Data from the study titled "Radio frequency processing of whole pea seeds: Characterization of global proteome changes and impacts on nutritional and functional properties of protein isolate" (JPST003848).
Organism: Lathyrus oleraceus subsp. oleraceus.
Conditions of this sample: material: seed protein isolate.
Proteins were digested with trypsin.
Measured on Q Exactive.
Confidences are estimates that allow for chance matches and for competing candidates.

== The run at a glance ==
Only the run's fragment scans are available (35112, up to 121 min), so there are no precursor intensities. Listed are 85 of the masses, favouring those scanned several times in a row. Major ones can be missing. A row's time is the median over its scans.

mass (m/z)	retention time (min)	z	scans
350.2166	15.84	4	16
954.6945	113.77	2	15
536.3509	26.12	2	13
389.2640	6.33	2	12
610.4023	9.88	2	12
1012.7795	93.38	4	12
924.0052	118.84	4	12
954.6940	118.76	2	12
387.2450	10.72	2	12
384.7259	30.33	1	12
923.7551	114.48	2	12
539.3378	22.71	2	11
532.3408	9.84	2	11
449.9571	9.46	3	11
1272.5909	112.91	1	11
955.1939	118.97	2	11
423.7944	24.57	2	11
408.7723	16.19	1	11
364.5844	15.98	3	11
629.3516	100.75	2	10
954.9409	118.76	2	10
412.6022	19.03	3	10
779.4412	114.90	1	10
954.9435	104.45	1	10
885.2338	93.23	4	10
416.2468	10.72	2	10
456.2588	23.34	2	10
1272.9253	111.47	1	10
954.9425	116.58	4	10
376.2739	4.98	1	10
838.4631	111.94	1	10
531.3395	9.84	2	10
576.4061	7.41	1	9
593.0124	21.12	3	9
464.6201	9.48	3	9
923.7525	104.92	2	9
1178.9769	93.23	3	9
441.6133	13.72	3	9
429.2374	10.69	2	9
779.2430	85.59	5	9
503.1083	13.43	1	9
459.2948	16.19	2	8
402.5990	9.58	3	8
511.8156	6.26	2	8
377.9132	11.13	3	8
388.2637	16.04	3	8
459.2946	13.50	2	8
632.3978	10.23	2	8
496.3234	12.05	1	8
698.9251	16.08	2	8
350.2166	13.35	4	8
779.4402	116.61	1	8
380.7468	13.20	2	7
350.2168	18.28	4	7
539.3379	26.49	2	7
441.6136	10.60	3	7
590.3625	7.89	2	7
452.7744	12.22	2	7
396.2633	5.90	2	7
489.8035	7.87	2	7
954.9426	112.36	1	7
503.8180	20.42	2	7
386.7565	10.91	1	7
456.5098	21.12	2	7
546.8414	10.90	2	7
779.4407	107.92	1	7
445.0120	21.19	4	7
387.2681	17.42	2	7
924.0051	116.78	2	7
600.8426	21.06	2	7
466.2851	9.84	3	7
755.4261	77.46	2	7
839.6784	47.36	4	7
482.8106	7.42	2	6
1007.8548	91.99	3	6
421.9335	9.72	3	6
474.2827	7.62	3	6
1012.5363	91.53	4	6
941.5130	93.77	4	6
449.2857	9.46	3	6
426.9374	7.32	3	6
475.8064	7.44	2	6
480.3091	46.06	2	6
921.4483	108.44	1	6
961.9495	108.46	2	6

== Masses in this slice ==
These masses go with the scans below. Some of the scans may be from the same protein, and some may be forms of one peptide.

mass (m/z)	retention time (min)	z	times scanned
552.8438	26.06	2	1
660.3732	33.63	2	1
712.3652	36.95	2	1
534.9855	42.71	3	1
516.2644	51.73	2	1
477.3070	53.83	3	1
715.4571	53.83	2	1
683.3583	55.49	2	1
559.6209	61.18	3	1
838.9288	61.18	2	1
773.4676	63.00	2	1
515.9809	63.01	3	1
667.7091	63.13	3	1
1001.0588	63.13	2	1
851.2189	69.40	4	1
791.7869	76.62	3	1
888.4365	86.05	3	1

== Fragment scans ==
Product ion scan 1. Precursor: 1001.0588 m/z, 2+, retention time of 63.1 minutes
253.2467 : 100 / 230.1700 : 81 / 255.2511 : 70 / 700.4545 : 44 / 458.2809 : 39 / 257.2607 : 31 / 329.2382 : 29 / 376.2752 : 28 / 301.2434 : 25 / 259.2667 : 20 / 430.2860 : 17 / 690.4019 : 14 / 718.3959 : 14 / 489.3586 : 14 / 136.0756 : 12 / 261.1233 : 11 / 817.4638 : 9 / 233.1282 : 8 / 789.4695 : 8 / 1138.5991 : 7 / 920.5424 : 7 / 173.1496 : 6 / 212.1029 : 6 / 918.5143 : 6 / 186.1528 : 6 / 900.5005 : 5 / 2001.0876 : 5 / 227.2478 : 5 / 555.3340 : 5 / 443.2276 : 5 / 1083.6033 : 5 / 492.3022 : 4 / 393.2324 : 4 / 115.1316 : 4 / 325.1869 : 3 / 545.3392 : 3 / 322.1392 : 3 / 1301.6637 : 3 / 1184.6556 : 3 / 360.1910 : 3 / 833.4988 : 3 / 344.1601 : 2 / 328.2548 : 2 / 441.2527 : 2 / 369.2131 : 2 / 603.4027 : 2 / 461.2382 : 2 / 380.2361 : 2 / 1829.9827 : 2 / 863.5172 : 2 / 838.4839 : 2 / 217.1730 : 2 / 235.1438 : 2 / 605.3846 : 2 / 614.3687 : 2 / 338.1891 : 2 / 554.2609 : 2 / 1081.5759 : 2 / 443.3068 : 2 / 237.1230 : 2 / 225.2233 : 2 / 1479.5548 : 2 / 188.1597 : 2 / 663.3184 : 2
What it could be:
1. [+229.1629]-VEPYVTYGYPNLK[+229.1629] (prob. 99%)
Source protein: 60S ribosomal protein L7-4 (KIW84_013959, A0A9D5GYW1)
Ion assignments: 136.0756 (imm(Y)), 230.1700 (cleaved tag), 301.2434 (a1), 322.1392 (int TYG), 325.1869 (int PNL), 329.2382 (b1), 360.1910 (int PYV), 376.2752 (y1), 430.2860 (a2), 458.2809 (b2), 461.2382 (int PYVT), 489.3586 (y2), 555.3340 (b3), 603.4027 (y3), 690.4019 (a4), 700.4545 (y4), 718.3959 (b4), 789.4695 (a5), 817.4638 (b5), 863.5172 (y5), 900.5005 (b6-H2O), 918.5143 (b6), 920.5424 (y6), 1081.5759 (b7), 1083.6033 (y7), 1138.5991 (b8), 1184.6556 (y8), 1301.6637 (b9)

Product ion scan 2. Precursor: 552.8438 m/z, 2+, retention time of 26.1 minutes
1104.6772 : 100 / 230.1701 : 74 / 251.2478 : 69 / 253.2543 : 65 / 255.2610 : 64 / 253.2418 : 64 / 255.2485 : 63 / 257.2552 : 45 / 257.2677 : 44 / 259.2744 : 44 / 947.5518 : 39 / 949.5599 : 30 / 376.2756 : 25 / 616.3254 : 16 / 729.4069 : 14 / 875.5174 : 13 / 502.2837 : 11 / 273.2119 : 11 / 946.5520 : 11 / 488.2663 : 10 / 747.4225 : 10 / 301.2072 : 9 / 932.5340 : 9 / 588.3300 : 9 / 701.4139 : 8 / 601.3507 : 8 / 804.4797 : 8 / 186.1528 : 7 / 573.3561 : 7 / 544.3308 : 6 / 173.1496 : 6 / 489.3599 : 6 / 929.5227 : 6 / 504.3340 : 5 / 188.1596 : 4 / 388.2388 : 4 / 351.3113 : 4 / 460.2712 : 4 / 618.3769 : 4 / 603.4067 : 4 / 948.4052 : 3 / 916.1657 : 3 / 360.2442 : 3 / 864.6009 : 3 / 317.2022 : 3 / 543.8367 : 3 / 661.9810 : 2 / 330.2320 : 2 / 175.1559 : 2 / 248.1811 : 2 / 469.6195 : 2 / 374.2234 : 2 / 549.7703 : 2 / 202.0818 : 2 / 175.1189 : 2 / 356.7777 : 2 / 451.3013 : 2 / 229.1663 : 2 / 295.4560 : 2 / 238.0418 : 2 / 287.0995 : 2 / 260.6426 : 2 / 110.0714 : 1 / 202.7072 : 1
What it could be:
1. [+229.1629]-ASNGGLK[+229.1629] (prob. 90%)
Source protein: SWIRM domain-containing protein (KIW84_060136, A0A9D4W0J2)
Ion assignments: 230.1701 (cleaved tag), 273.2119 (a1), 301.2072 (b1), 360.2442 (a2), 376.2756 (y1), 388.2388 (b2), 489.3599 (y2), 502.2837 (b3), 543.8367 (precursor-H2O^2), 544.3308 (precursor-NH3^2), 588.3300 (a5), 603.4067 (y4), 616.3254 (b5), 701.4139 (a6), 729.4069 (b6), 804.4797 (y6), 1104.6772 (precursor)

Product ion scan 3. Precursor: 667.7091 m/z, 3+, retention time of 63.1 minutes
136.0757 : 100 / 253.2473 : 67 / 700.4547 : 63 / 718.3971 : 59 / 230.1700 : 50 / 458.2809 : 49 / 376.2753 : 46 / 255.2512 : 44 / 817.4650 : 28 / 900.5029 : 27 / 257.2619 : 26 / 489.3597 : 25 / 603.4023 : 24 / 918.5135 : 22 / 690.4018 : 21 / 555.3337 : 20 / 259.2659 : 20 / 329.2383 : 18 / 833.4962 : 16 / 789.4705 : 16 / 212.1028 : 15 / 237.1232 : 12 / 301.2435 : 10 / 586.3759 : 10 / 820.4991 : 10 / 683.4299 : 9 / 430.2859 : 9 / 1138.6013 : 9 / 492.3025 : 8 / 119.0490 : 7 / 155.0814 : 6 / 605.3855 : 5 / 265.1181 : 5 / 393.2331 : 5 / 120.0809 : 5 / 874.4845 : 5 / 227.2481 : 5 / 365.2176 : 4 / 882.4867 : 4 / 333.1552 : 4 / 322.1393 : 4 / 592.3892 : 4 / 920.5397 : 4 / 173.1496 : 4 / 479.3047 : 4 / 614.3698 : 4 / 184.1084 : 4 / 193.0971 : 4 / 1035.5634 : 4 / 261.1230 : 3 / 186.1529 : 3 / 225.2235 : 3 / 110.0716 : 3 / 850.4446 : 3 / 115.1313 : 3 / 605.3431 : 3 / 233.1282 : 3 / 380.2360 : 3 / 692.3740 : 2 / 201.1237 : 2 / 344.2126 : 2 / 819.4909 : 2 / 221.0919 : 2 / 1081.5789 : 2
Same neutral mass as scan 1, at another charge and at about the same time. Shared peaks include that scan's b6, b7, b8, y1, y2, y3, y4 and y6.
What it could be:
1. [+229.1629]-VEPYVTYGYPNLK[+229.1629] (prob. 99%)
Source protein: 60S ribosomal protein L7-4 (KIW84_013959, A0A9D5GYW1)
Ion assignments: 136.0757 (imm(Y)), 184.1084 (int PN-CO), 193.0971 (int YG-CO), 201.1237 (int VT), 212.1028 (int PN), 221.0919 (int YG), 230.1700 (cleaved tag), 233.1282 (int PY-CO), 237.1232 (int TY-CO), 261.1230 (int PY), 265.1181 (int TY), 301.2435 (a1), 322.1393 (int TYG), 329.2383 (b1), 376.2753 (y1), 430.2859 (a2), 458.2809 (b2), 489.3597 (y2), 555.3337 (b3), 586.3759 (y3-NH3), 603.4023 (y3), 683.4299 (y4-NH3), 690.4018 (a4), 700.4547 (y4), 718.3971 (b4), 789.4705 (a5), 817.4650 (b5), 900.5029 (b6-H2O), 918.5135 (b6), 920.5397 (y6), 1081.5789 (b7), 1138.6013 (b8)

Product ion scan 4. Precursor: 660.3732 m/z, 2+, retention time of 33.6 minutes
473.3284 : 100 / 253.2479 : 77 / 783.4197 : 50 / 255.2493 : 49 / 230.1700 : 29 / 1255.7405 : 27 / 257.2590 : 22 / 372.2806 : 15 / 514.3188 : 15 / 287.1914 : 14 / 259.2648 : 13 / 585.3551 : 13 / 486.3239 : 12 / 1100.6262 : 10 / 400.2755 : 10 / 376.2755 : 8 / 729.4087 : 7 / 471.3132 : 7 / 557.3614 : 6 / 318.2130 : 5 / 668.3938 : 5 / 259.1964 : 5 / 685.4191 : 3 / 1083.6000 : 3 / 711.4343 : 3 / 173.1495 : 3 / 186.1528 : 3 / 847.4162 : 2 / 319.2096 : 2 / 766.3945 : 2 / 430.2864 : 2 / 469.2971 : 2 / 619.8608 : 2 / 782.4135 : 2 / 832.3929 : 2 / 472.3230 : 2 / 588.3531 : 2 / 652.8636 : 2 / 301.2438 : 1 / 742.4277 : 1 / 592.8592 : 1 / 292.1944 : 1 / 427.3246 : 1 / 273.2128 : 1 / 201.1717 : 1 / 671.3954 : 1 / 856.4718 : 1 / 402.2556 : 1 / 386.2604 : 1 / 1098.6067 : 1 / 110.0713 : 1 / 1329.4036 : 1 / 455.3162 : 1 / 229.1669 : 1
What it could be:
1. [+229.1629]-GINAM[+15.9949]DPK[+229.1629] (prob. 99%)
Source protein: 60S ribosomal protein L7-4 (KIW84_013959, A0A9D5GYW1)
Ion assignments: 230.1700 (cleaved tag), 259.1964 (a1), 287.1914 (b1), 372.2806 (a2), 376.2755 (y1), 400.2755 (b2), 455.3162 (y2-H2O), 473.3284 (y2), 486.3239 (a3), 514.3188 (b3), 557.3614 (a4), 585.3551 (b4), 588.3531 (y3), 668.3938 (b5-CH4SO), 671.3954 (y4-CH4SO), 742.4277 (y5-CH4SO), 783.4197 (b6-CH4SO), 847.4162 (b6), 856.4718 (y6-CH4SO)

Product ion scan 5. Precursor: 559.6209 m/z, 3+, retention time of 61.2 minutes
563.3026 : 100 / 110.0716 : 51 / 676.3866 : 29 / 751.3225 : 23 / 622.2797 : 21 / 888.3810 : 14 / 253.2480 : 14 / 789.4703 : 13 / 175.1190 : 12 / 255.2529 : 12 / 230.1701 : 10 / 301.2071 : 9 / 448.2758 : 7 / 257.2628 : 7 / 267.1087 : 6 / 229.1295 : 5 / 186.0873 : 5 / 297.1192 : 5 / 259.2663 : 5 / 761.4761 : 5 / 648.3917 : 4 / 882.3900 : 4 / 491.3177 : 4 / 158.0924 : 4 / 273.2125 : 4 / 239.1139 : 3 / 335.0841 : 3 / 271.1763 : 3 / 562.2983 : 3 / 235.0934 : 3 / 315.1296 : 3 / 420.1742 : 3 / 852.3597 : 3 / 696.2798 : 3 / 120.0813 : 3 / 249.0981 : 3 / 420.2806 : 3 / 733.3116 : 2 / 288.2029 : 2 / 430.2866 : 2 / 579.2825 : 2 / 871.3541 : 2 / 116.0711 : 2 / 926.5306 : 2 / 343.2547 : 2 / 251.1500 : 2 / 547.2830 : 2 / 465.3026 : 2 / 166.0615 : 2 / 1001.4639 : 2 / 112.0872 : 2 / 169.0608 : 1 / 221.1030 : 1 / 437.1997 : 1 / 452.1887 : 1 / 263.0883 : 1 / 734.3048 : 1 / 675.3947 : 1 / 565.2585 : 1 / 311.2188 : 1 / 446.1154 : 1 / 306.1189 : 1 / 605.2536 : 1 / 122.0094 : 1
What it could be:
1. [+229.1629]-AFDLLHEGQC[+45.9877]LR (prob. 90%)
Source protein: Alcohol dehydrogenase class-3 (P80572)
Ion assignments: 110.0716 (imm(H)), 112.0872 (imm(R-NH3)), 120.0813 (imm(F)), 158.0924 (y1-NH3), 175.1190 (y1), 186.0873 (int GQ), 230.1701 (cleaved tag), 235.0934 (int C[+45.9877]L-CO), 239.1139 (int HE-CO), 249.0981 (int HE-H2O), 251.1500 (int LH), 263.0883 (int C[+45.9877]L), 267.1087 (int HE), 271.1763 (y2-NH3), 273.2125 (a1), 288.2029 (y2), 297.1192 (int EGQ-H2O), 301.2071 (b1), 315.1296 (int EGQ), 335.0841 (int GQC[+45.9877]), 420.1742 (y3-NH3), 420.2806 (a2), 437.1997 (y3), 448.2758 (b2), 452.1887 (int HEGQ), 563.3026 (b3), 565.2585 (y4), 605.2536 (y5-NH3), 622.2797 (y5), 648.3917 (a4), 676.3866 (b4), 733.3116 (y6-H2O), 751.3225 (y6), 761.4761 (a5), 789.4703 (b5), 871.3541 (y7-NH3), 888.3810 (y7), 926.5306 (b6), 1001.4639 (y8)

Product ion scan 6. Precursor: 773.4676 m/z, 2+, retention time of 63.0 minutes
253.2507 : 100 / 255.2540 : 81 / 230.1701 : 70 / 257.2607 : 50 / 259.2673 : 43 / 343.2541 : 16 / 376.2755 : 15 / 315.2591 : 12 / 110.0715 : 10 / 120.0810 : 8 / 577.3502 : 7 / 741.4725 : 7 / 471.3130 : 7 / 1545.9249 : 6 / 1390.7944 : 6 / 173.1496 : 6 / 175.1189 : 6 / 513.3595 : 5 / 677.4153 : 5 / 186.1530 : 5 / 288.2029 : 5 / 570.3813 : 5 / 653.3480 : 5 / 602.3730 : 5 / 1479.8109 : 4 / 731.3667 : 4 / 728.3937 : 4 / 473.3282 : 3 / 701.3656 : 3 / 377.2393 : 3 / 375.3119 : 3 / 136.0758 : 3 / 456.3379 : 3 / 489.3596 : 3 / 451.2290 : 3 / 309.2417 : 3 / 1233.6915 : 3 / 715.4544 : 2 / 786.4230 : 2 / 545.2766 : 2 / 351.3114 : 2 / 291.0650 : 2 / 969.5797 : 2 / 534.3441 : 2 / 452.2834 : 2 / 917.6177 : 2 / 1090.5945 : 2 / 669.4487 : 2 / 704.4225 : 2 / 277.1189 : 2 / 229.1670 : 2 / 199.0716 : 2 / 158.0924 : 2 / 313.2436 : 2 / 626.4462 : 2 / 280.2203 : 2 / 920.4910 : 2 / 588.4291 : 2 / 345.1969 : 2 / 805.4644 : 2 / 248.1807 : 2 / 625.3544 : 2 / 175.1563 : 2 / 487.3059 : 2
What it could be:
1. [+229.1629]-IIGIDIDSNK[+229.1629] (prob. 90%)
Source protein: Alcohol dehydrogenase class-3 (P80572)
Ion assignments: 230.1701 (cleaved tag), 315.2591 (a1), 343.2541 (b1), 376.2755 (y1), 456.3379 (b2), 513.3595 (b3), 577.3502 (y3), 626.4462 (b4), 741.4725 (b5), 805.4644 (y5), 920.4910 (y6), 969.5797 (b7), 1090.5945 (y8), 1545.9249 (precursor)

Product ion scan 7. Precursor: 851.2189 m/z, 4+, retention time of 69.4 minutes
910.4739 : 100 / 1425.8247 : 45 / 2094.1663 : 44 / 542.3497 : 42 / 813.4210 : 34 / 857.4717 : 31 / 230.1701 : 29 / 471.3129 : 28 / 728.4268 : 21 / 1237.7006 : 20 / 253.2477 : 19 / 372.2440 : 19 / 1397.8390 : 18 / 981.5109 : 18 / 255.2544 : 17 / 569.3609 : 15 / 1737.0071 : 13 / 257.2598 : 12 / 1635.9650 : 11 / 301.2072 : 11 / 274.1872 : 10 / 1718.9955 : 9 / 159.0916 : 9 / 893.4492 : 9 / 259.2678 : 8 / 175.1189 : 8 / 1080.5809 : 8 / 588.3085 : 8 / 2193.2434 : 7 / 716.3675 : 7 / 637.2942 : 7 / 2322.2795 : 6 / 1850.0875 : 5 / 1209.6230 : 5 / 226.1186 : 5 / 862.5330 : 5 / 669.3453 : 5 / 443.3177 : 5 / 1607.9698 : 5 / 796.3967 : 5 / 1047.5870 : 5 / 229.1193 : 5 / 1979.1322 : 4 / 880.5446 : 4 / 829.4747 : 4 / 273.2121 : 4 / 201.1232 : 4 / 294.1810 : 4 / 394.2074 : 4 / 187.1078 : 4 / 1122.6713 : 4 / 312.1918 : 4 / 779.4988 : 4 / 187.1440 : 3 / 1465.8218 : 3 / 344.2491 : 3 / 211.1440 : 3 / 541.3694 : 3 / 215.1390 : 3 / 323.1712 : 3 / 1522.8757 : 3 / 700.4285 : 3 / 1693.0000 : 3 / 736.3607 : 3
What it could be:
1. [+229.1629]-AAVAWEPNK[+229.1629]PLTIEDVEVAPPQANEVR (prob. 99%)
Source protein: Alcohol dehydrogenase class-3 (P80572)
Ion assignments: 159.0916 (imm(W)), 175.1189 (y1), 187.1440 (int LT-CO), 201.1232 (int VE-CO), 211.1440 (int PL), 215.1390 (int LT), 226.1186 (int PQ), 229.1193 (int VE), 230.1701 (cleaved tag), 273.2121 (a1), 274.1872 (y2), 294.1810 (int PLT-H2O), 301.2072 (b1), 312.1918 (int PLT), 323.1712 (int PPQ), 344.2491 (a2), 372.2440 (b2), 394.2074 (int APPQ), 443.3177 (a3), 471.3129 (b3), 542.3497 (b4), 569.3609 (int PNK[+229.1629]), 588.3085 (y5), 637.2942 (int PPQANE), 669.3453 (int PLTIED), 716.3675 (y6), 728.4268 (b5), 779.4988 (int PNK[+229.1629]PL), 796.3967 (y7-NH3), 813.4210 (y7), 829.4747 (a6), 857.4717 (b6), 880.5446 (int PNK[+229.1629]PLT), 893.4492 (y8-NH3), 910.4739 (y8), 981.5109 (y9), 1047.5870 (b15^2), 1080.5809 (y10), 1209.6230 (y11), 1397.8390 (a9), 1425.8247 (b9), 1522.8757 (b10), 1607.9698 (a11), 1635.9650 (b11), 1718.9955 (b12-H2O), 1737.0071 (b12), 1850.0875 (b13), 1979.1322 (b14), 2094.1663 (b15), 2193.2434 (b16), 2322.2795 (b17)

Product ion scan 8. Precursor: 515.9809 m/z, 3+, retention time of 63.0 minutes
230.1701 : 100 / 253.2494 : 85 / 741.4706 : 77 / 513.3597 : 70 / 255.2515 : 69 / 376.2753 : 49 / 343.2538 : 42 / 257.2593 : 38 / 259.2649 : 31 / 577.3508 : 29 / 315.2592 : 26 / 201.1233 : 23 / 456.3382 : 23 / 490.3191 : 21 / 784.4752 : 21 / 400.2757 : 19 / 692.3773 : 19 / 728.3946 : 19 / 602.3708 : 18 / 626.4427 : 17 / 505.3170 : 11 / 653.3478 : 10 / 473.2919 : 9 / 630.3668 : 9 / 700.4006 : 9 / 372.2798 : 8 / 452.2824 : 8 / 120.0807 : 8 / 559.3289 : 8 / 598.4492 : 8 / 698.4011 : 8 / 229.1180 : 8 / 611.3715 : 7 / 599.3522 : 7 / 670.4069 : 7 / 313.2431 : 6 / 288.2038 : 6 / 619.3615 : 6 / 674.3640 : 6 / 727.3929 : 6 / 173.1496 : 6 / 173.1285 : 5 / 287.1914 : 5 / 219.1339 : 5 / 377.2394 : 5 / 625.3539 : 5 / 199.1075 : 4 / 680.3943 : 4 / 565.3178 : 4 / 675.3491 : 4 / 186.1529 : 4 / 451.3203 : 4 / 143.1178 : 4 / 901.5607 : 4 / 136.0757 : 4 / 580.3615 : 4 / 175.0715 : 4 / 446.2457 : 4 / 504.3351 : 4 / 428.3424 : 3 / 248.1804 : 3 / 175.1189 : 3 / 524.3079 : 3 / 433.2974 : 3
Same neutral mass as scan 6, at another charge and at about the same time. The peaks in common include scan 6's b1, b2, b3, b4, b5, y1 and y3.
What it could be:
1. [+229.1629]-IIGIDIDSNK[+229.1629] (prob. 99%)
Source protein: Alcohol dehydrogenase class-3 (P80572)
Ion assignments: 230.1701 (cleaved tag), 315.2592 (a1), 343.2538 (b1), 376.2753 (y1), 428.3424 (a2), 456.3382 (b2), 473.2919 (y2-NH3), 490.3191 (y2), 513.3597 (b3), 577.3508 (y3), 598.4492 (a4), 626.4427 (b4), 674.3640 (y4-H2O), 675.3491 (y4-NH3), 692.3773 (y4), 741.4706 (b5)

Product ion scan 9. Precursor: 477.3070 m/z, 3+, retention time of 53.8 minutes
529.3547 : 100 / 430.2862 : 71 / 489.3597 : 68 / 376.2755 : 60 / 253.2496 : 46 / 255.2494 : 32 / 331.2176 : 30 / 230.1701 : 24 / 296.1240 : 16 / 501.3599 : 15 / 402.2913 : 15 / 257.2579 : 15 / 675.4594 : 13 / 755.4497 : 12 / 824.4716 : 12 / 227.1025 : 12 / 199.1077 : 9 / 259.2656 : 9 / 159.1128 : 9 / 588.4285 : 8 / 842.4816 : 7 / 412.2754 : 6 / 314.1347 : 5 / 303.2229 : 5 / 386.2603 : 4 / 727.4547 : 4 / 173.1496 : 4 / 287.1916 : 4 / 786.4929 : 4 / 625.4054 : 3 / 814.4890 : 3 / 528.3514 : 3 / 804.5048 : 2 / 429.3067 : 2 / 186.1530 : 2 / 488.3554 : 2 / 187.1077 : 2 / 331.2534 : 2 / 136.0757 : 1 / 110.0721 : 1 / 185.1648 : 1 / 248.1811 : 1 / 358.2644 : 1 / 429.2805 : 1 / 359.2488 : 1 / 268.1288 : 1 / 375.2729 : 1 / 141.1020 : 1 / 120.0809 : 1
What it could be:
1. [+229.1629]-TVVPESVLK[+229.1629] (prob. 99%)
Source protein: 60S ribosomal protein L7-4 (KIW84_013959, A0A9D5GYW1)
Ion assignments: 159.1128 (int SV-CO), 187.1077 (int SV), 199.1077 (int PE-CO), 227.1025 (int PE), 230.1701 (cleaved tag), 296.1240 (int PES-H2O), 303.2229 (a1), 314.1347 (int PES), 331.2176 (b1), 358.2644 (y1-H2O), 359.2488 (y1-NH3), 376.2755 (y1), 402.2913 (a2), 412.2754 (b2-H2O), 430.2862 (b2), 489.3597 (y2), 501.3599 (a3), 529.3547 (b3), 588.4285 (y3), 675.4594 (y4), 727.4547 (a5), 755.4497 (b5), 786.4929 (y5-H2O), 804.5048 (y5), 814.4890 (a6), 824.4716 (b6-H2O), 842.4816 (b6)

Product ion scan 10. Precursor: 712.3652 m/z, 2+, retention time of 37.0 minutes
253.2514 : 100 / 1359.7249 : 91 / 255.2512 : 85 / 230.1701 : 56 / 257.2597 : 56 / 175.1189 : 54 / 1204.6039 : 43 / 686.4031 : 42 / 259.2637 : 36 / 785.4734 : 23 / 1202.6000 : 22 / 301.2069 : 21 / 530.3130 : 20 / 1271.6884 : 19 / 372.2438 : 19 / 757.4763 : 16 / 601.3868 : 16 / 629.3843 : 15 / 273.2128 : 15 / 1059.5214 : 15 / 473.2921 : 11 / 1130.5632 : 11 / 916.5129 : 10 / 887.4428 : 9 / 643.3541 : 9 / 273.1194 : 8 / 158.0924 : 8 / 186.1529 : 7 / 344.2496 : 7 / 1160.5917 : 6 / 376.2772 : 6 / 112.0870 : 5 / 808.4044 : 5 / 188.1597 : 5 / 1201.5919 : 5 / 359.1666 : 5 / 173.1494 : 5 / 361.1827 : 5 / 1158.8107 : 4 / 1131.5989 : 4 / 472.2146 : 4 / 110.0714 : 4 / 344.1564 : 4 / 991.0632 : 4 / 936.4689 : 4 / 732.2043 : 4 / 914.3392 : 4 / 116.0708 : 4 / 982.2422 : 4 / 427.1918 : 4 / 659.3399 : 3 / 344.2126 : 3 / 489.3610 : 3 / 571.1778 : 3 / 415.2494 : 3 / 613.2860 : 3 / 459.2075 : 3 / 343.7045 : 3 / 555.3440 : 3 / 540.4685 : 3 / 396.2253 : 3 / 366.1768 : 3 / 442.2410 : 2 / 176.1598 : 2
What it could be:
1. [+229.1629]-AATGVGVMM[+15.9949]ADR (prob. 95%)
Source protein: Alcohol dehydrogenase class-3 (P80572)
Ion assignments: 112.0870 (imm(R-NH3)), 158.0924 (y1-NH3), 175.1189 (y1), 230.1701 (cleaved tag), 273.1194 (y2-NH3), 273.2128 (a1), 301.2069 (b1), 344.1564 (y3-NH3), 344.2496 (a2), 361.1827 (y3), 372.2438 (b2), 473.2921 (b3), 530.3130 (b4), 601.3868 (a5), 629.3843 (b5), 686.4031 (b6), 757.4763 (a7), 785.4734 (b7), 887.4428 (y9-CH4SO), 916.5129 (b8), 1059.5214 (y11-CH4SO)

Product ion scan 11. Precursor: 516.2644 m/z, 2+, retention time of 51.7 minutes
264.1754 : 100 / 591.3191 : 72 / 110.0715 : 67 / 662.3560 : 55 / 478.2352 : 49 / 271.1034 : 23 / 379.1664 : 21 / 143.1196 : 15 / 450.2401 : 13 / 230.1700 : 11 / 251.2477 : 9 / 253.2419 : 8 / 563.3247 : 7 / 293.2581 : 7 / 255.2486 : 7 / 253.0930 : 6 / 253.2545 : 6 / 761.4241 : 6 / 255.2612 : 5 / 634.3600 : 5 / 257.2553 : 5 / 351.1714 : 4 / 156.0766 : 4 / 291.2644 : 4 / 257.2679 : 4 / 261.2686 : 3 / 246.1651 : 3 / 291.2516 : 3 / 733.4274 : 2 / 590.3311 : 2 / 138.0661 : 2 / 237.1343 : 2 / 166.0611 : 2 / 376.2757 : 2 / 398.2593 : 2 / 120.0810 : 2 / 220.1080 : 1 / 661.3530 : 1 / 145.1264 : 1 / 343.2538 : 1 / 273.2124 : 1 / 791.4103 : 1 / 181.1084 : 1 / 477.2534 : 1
What it could be:
1. [+229.1629]-C[+45.9877]VLAVHD (prob. 90%)
Source protein: Alcohol dehydrogenase class-3 (P80572)
Ion assignments: 110.0715 (imm(H)), 230.1700 (cleaved tag), 237.1343 (int VH), 253.0930 (y2-H2O), 271.1034 (y2), 351.1714 (a1), 379.1664 (b1), 450.2401 (a2), 478.2352 (b2), 563.3247 (a3), 591.3191 (b3), 634.3600 (a4), 662.3560 (b4), 733.4274 (a5), 761.4241 (b5)

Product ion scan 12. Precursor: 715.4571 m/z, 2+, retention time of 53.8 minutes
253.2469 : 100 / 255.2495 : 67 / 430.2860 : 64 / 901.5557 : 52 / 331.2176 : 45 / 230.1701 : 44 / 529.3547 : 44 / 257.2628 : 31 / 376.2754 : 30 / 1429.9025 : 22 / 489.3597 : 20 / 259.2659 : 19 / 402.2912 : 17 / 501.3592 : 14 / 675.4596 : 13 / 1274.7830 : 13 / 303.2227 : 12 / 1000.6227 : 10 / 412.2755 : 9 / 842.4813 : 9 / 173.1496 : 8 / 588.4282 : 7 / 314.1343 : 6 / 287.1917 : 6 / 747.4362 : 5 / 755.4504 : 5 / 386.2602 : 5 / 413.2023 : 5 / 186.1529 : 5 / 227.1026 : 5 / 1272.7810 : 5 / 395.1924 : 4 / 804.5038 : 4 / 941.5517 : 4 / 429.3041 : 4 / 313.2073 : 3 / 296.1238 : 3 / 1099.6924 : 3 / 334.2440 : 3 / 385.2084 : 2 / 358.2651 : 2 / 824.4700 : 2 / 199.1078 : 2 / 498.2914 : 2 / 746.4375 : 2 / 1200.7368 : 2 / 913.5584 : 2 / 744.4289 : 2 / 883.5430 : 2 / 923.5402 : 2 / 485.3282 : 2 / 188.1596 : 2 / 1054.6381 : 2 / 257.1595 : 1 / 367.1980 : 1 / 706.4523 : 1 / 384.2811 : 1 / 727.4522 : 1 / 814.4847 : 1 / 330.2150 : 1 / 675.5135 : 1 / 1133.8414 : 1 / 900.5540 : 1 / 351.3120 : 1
The same neutral mass as scan 9, at another charge and at about the same time. Shared peaks include scan 9's b3, b5, b6, y1, y2, y3, y4 and y5.
What it could be:
1. [+229.1629]-TVVPESVLK[+229.1629] (prob. 99%)
Source protein: 60S ribosomal protein L7-4 (KIW84_013959, A0A9D5GYW1)
Ion assignments: 199.1078 (int PE-CO), 227.1026 (int PE), 230.1701 (cleaved tag), 296.1238 (int PES-H2O), 303.2227 (a1), 314.1343 (int PES), 331.2176 (b1), 358.2651 (y1-H2O), 376.2754 (y1), 402.2912 (a2), 412.2755 (b2-H2O), 413.2023 (int VPES), 430.2860 (b2), 489.3597 (y2), 501.3592 (a3), 529.3547 (b3), 588.4282 (y3), 675.4596 (y4), 706.4523 (precursor-H2O^2), 727.4522 (a5), 755.4504 (b5), 804.5038 (y5), 814.4847 (a6), 824.4700 (b6-H2O), 842.4813 (b6), 883.5430 (y6-H2O), 901.5557 (y6), 913.5584 (a7), 923.5402 (b7-H2O), 941.5517 (b7), 1000.6227 (y7), 1054.6381 (b8), 1099.6924 (y8), 1429.9025 (precursor)

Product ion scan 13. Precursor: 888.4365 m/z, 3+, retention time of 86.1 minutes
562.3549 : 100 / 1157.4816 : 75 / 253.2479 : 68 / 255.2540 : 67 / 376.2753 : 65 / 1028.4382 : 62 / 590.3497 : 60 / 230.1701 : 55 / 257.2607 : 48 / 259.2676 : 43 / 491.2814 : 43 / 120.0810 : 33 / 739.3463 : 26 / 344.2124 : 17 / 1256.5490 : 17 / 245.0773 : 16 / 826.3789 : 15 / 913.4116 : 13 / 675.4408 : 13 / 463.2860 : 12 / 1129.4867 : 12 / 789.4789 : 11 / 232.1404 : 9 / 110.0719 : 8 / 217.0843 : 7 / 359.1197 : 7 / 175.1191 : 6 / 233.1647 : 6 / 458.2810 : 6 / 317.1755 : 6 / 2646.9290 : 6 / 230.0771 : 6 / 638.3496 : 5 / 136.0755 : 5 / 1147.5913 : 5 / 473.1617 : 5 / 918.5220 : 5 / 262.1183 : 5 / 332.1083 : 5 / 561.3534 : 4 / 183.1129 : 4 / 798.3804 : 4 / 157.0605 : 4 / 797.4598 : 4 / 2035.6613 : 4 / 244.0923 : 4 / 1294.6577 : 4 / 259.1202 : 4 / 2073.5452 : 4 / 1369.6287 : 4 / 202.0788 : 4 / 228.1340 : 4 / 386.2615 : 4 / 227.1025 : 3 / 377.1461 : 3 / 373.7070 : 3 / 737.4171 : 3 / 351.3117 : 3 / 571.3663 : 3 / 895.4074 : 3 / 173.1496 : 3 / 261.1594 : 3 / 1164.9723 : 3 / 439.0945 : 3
What it could be:
1. [+229.1629]-NFVC[+45.9877]SSDEVLFNDENIWK[+229.1629] (prob. 90%)
Source protein: Transmembrane protein (KIW84_061411, A0A9D4W477)
Ion assignments: 120.0810 (imm(F)), 228.1340 (int NI), 230.0771 (int ND), 230.1701 (cleaved tag), 233.1647 (int LF-CO), 244.0923 (int EN), 245.0773 (int DE), 261.1594 (int LF), 262.1183 (int FN), 332.1083 (int SDE), 344.2124 (b1), 359.1197 (int NDE), 376.2753 (y1), 377.1461 (int FND), 439.0945 (int C[+45.9877]SSD), 463.2860 (a2), 473.1617 (int NDEN), 491.2814 (b2), 562.3549 (y2), 590.3497 (b3), 675.4408 (y3), 739.3463 (b4), 789.4789 (y4), 798.3804 (a5), 826.3789 (b5), 895.4074 (b6-H2O), 913.4116 (b6), 918.5220 (y5), 1028.4382 (b7), 1129.4867 (a8), 1147.5913 (y7), 1157.4816 (b8), 1256.5490 (b9), 1294.6577 (y8), 1369.6287 (b10)

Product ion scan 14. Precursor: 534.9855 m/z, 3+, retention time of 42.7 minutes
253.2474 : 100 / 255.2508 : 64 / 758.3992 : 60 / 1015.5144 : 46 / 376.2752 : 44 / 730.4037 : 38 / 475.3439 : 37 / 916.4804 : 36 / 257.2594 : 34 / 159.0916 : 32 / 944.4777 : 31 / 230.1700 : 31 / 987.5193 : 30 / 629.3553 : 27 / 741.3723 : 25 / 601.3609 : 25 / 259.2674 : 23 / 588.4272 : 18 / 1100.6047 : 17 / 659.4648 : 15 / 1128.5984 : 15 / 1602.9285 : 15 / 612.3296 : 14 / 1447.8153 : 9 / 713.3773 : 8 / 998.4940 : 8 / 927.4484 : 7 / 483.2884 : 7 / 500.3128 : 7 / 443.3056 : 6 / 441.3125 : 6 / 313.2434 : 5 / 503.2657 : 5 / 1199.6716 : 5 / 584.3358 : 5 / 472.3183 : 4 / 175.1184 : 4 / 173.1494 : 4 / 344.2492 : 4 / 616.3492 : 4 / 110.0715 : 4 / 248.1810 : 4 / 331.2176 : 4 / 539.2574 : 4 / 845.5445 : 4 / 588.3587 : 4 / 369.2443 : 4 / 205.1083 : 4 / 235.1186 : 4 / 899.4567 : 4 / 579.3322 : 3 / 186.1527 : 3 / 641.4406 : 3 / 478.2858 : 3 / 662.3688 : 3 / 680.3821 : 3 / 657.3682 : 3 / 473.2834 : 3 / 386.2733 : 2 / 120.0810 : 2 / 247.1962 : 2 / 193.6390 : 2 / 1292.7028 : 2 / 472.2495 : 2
What it could be:
1. [+229.1629]-RNEEWALVK[+229.1629] (prob. 99%)
Source protein: 60S ribosomal protein L7-4 (KIW84_013959, A0A9D5GYW1)
Ion assignments: 159.0916 (imm(W)), 193.6390 (b1^2), 230.1700 (cleaved tag), 376.2752 (y1), 386.2733 (b1), 472.3183 (a2), 475.3439 (y2), 483.2884 (b2-NH3), 500.3128 (b2), 588.4272 (y3), 601.3609 (a3), 612.3296 (b3-NH3), 629.3553 (b3), 659.4648 (y4), 730.4037 (a4), 741.3723 (b4-NH3), 758.3992 (b4), 845.5445 (y5), 916.4804 (a5), 927.4484 (b5-NH3), 944.4777 (b5), 987.5193 (a6), 998.4940 (b6-NH3), 1015.5144 (b6), 1100.6047 (a7), 1128.5984 (b7), 1199.6716 (y8-H2O), 1602.9285 (precursor)

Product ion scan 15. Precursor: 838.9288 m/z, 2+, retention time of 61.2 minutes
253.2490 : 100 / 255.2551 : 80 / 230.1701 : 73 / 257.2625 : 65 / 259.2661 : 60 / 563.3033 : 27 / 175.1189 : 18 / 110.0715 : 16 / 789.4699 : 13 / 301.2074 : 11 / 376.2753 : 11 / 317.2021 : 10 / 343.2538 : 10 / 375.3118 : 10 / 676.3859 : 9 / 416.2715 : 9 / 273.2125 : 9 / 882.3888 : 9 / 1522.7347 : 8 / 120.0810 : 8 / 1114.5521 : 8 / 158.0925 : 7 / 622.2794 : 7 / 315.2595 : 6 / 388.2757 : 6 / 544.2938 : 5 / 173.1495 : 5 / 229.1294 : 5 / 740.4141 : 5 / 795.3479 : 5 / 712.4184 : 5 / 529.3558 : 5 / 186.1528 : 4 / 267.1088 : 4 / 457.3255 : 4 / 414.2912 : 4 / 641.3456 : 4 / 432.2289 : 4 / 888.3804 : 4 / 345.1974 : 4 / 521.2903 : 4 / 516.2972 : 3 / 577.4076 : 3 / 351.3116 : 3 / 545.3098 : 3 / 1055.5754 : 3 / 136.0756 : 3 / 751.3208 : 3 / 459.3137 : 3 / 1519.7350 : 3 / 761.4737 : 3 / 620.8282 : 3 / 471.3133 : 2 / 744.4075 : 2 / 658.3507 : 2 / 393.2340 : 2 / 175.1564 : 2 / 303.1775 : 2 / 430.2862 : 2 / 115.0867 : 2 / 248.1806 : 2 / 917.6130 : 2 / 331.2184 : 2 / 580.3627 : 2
Same neutral mass as scan 5, in a different charge state and at about the same time. The peaks in common include scan 5's b1, b3, b4, b5, y1, y5, y6 and y7.
What it could be:
1. [+229.1629]-AFDLLHEGQC[+45.9877]LR (prob. 90%)
Source protein: Alcohol dehydrogenase class-3 (P80572)
Ion assignments: 110.0715 (imm(H)), 120.0810 (imm(F)), 158.0925 (y1-NH3), 175.1189 (y1), 230.1701 (cleaved tag), 273.2125 (a1), 301.2074 (b1), 563.3033 (b3), 620.8282 (b9^2), 622.2794 (y5), 676.3859 (b4), 751.3208 (y6), 761.4737 (a5), 789.4699 (b5), 888.3804 (y7), 1055.5754 (b7), 1114.5521 (y9)

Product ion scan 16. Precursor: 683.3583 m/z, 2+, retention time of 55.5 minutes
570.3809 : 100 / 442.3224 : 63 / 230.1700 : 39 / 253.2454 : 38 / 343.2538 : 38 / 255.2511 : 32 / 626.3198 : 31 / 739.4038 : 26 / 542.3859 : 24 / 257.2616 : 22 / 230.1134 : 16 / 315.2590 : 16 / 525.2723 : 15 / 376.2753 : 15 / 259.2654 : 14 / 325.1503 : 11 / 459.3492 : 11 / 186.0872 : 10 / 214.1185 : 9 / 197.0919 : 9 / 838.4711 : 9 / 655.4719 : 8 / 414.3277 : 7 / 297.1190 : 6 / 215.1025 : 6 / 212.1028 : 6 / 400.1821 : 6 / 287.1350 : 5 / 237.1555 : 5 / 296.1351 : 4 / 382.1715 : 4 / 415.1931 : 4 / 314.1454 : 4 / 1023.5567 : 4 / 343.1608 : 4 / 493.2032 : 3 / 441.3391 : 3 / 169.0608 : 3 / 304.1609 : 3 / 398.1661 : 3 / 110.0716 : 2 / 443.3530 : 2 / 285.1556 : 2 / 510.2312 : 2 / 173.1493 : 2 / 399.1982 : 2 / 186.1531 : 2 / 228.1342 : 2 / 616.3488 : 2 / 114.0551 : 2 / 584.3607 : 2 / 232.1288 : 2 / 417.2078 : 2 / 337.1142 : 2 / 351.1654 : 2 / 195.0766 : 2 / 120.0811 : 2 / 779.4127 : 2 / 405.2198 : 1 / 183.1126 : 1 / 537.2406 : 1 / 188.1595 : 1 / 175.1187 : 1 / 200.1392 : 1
What it could be:
1. [+42.0106]-ATQGQVITC[+45.9877]K[+229.1629] (prob. 90%)
Source protein: Alcohol dehydrogenase class-3 (P80572)
Ion assignments: 114.0551 (b1), 197.0919 (b2-H2O), 215.1025 (b2), 230.1700 (cleaved tag), 285.1556 (int GQV), 287.1350 (int TQG), 314.1454 (int QGQ), 325.1503 (b3-H2O), 343.1608 (b3), 376.2753 (y1), 382.1715 (b4-H2O), 400.1821 (b4), 415.1931 (int TQGQ), 510.2312 (b5-H2O), 525.2723 (y2), 626.3198 (y3), 739.4038 (y4), 838.4711 (y5), 1023.5567 (y7)

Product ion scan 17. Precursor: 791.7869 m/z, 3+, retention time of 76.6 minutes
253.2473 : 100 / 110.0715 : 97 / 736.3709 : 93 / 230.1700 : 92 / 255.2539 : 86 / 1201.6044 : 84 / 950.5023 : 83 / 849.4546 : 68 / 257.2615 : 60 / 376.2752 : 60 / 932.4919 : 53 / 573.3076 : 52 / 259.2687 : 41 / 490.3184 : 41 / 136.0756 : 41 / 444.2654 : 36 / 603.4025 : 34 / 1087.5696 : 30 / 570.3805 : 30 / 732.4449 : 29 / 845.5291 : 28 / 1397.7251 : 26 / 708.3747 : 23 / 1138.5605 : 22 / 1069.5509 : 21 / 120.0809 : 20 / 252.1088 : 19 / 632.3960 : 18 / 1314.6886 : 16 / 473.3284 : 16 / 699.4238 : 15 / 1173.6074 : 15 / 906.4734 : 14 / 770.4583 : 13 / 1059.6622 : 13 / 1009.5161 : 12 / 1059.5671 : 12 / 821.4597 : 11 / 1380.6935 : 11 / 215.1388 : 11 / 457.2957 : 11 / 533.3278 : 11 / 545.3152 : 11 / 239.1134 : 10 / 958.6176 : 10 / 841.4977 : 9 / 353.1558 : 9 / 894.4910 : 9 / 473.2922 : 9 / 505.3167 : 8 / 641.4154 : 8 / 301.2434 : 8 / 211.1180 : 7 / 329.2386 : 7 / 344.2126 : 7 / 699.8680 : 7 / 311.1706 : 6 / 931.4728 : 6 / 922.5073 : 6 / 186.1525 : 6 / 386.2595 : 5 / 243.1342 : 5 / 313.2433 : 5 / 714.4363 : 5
What it could be:
1. [+229.1629]-VDEYITHNLTLLEINK[+229.1629] (prob. 99%)
Source protein: Alcohol dehydrogenase class-3 (P80572)
Ion assignments: 110.0715 (imm(H)), 136.0756 (imm(Y)), 211.1180 (int TH-CO), 215.1388 (int IT), 230.1700 (cleaved tag), 239.1134 (int TH), 243.1342 (int LE), 252.1088 (int HN), 301.2434 (a1), 329.2386 (b1), 353.1558 (int THN), 376.2752 (y1), 444.2654 (b2), 473.2922 (y2-NH3), 490.3184 (y2), 545.3152 (a3), 573.3076 (b3), 603.4025 (y3), 708.3747 (b10^2), 714.4363 (y4-H2O), 732.4449 (y4), 736.3709 (b4), 821.4597 (b12^2), 845.5291 (y5), 849.4546 (b5), 922.5073 (a6), 932.4919 (b6-H2O), 950.5023 (b6), 958.6176 (y6), 1059.5671 (a7), 1059.6622 (y7), 1069.5509 (b7-H2O), 1087.5696 (b7), 1173.6074 (a8), 1201.6044 (b8), 1314.6886 (b9), 1397.7251 (b10-H2O)

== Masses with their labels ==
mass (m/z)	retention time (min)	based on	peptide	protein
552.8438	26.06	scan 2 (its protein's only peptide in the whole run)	[+229.1629]-ASNGGLK[+229.1629]	SWIRM domain-containing protein (A0A9D4W0J2) (rests on one peptide)
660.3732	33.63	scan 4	[+229.1629]-GINAM[+15.9949]DPK[+229.1629]	60S ribosomal protein L7-4 (A0A9D5GYW1)
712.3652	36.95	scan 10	[+229.1629]-AATGVGVMM[+15.9949]ADR	Alcohol dehydrogenase class-3 (P80572)
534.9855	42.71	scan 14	[+229.1629]-RNEEWALVK[+229.1629]	60S ribosomal protein L7-4 (A0A9D5GYW1)
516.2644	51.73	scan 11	[+229.1629]-C[+45.9877]VLAVHD	Alcohol dehydrogenase class-3 (P80572)
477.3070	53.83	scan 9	[+229.1629]-TVVPESVLK[+229.1629]	60S ribosomal protein L7-4 (A0A9D5GYW1)
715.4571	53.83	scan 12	[+229.1629]-TVVPESVLK[+229.1629]	60S ribosomal protein L7-4 (A0A9D5GYW1)
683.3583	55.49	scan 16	[+42.0106]-ATQGQVITC[+45.9877]K[+229.1629]	Alcohol dehydrogenase class-3 (P80572)
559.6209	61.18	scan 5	[+229.1629]-AFDLLHEGQC[+45.9877]LR	Alcohol dehydrogenase class-3 (P80572)
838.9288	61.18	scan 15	[+229.1629]-AFDLLHEGQC[+45.9877]LR	Alcohol dehydrogenase class-3 (P80572)
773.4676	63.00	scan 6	[+229.1629]-IIGIDIDSNK[+229.1629]	Alcohol dehydrogenase class-3 (P80572)
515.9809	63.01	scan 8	[+229.1629]-IIGIDIDSNK[+229.1629]	Alcohol dehydrogenase class-3 (P80572)
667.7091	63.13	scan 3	[+229.1629]-VEPYVTYGYPNLK[+229.1629]	60S ribosomal protein L7-4 (A0A9D5GYW1)
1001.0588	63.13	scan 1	[+229.1629]-VEPYVTYGYPNLK[+229.1629]	60S ribosomal protein L7-4 (A0A9D5GYW1)
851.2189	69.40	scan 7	[+229.1629]-AAVAWEPNK[+229.1629]PLTIEDVEVAPPQANEVR	Alcohol dehydrogenase class-3 (P80572)
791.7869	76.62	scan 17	[+229.1629]-VDEYITHNLTLLEINK[+229.1629]	Alcohol dehydrogenase class-3 (P80572)
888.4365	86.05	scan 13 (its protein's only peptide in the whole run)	[+229.1629]-NFVC[+45.9877]SSDEVLFNDENIWK[+229.1629]	Transmembrane protein (A0A9D4W477) (rests on one peptide)

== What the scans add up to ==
- Scans 1, 3, 4, 9, 12 and 14: 4 peptides of 60S ribosomal protein L7-4 (KIW84_013959, A0A9D5GYW1). These scans cover residues 8-16, 20-28, 93-100 and 132-144 of its 244 residues.
- Scans 5, 6, 7, 8, 10, 11, 15, 16 and 17: 7 peptides of Alcohol dehydrogenase class-3 (P80572). These scans cover residues 1-37, 117-128, 221-230 and 344-378 of its 378 residues.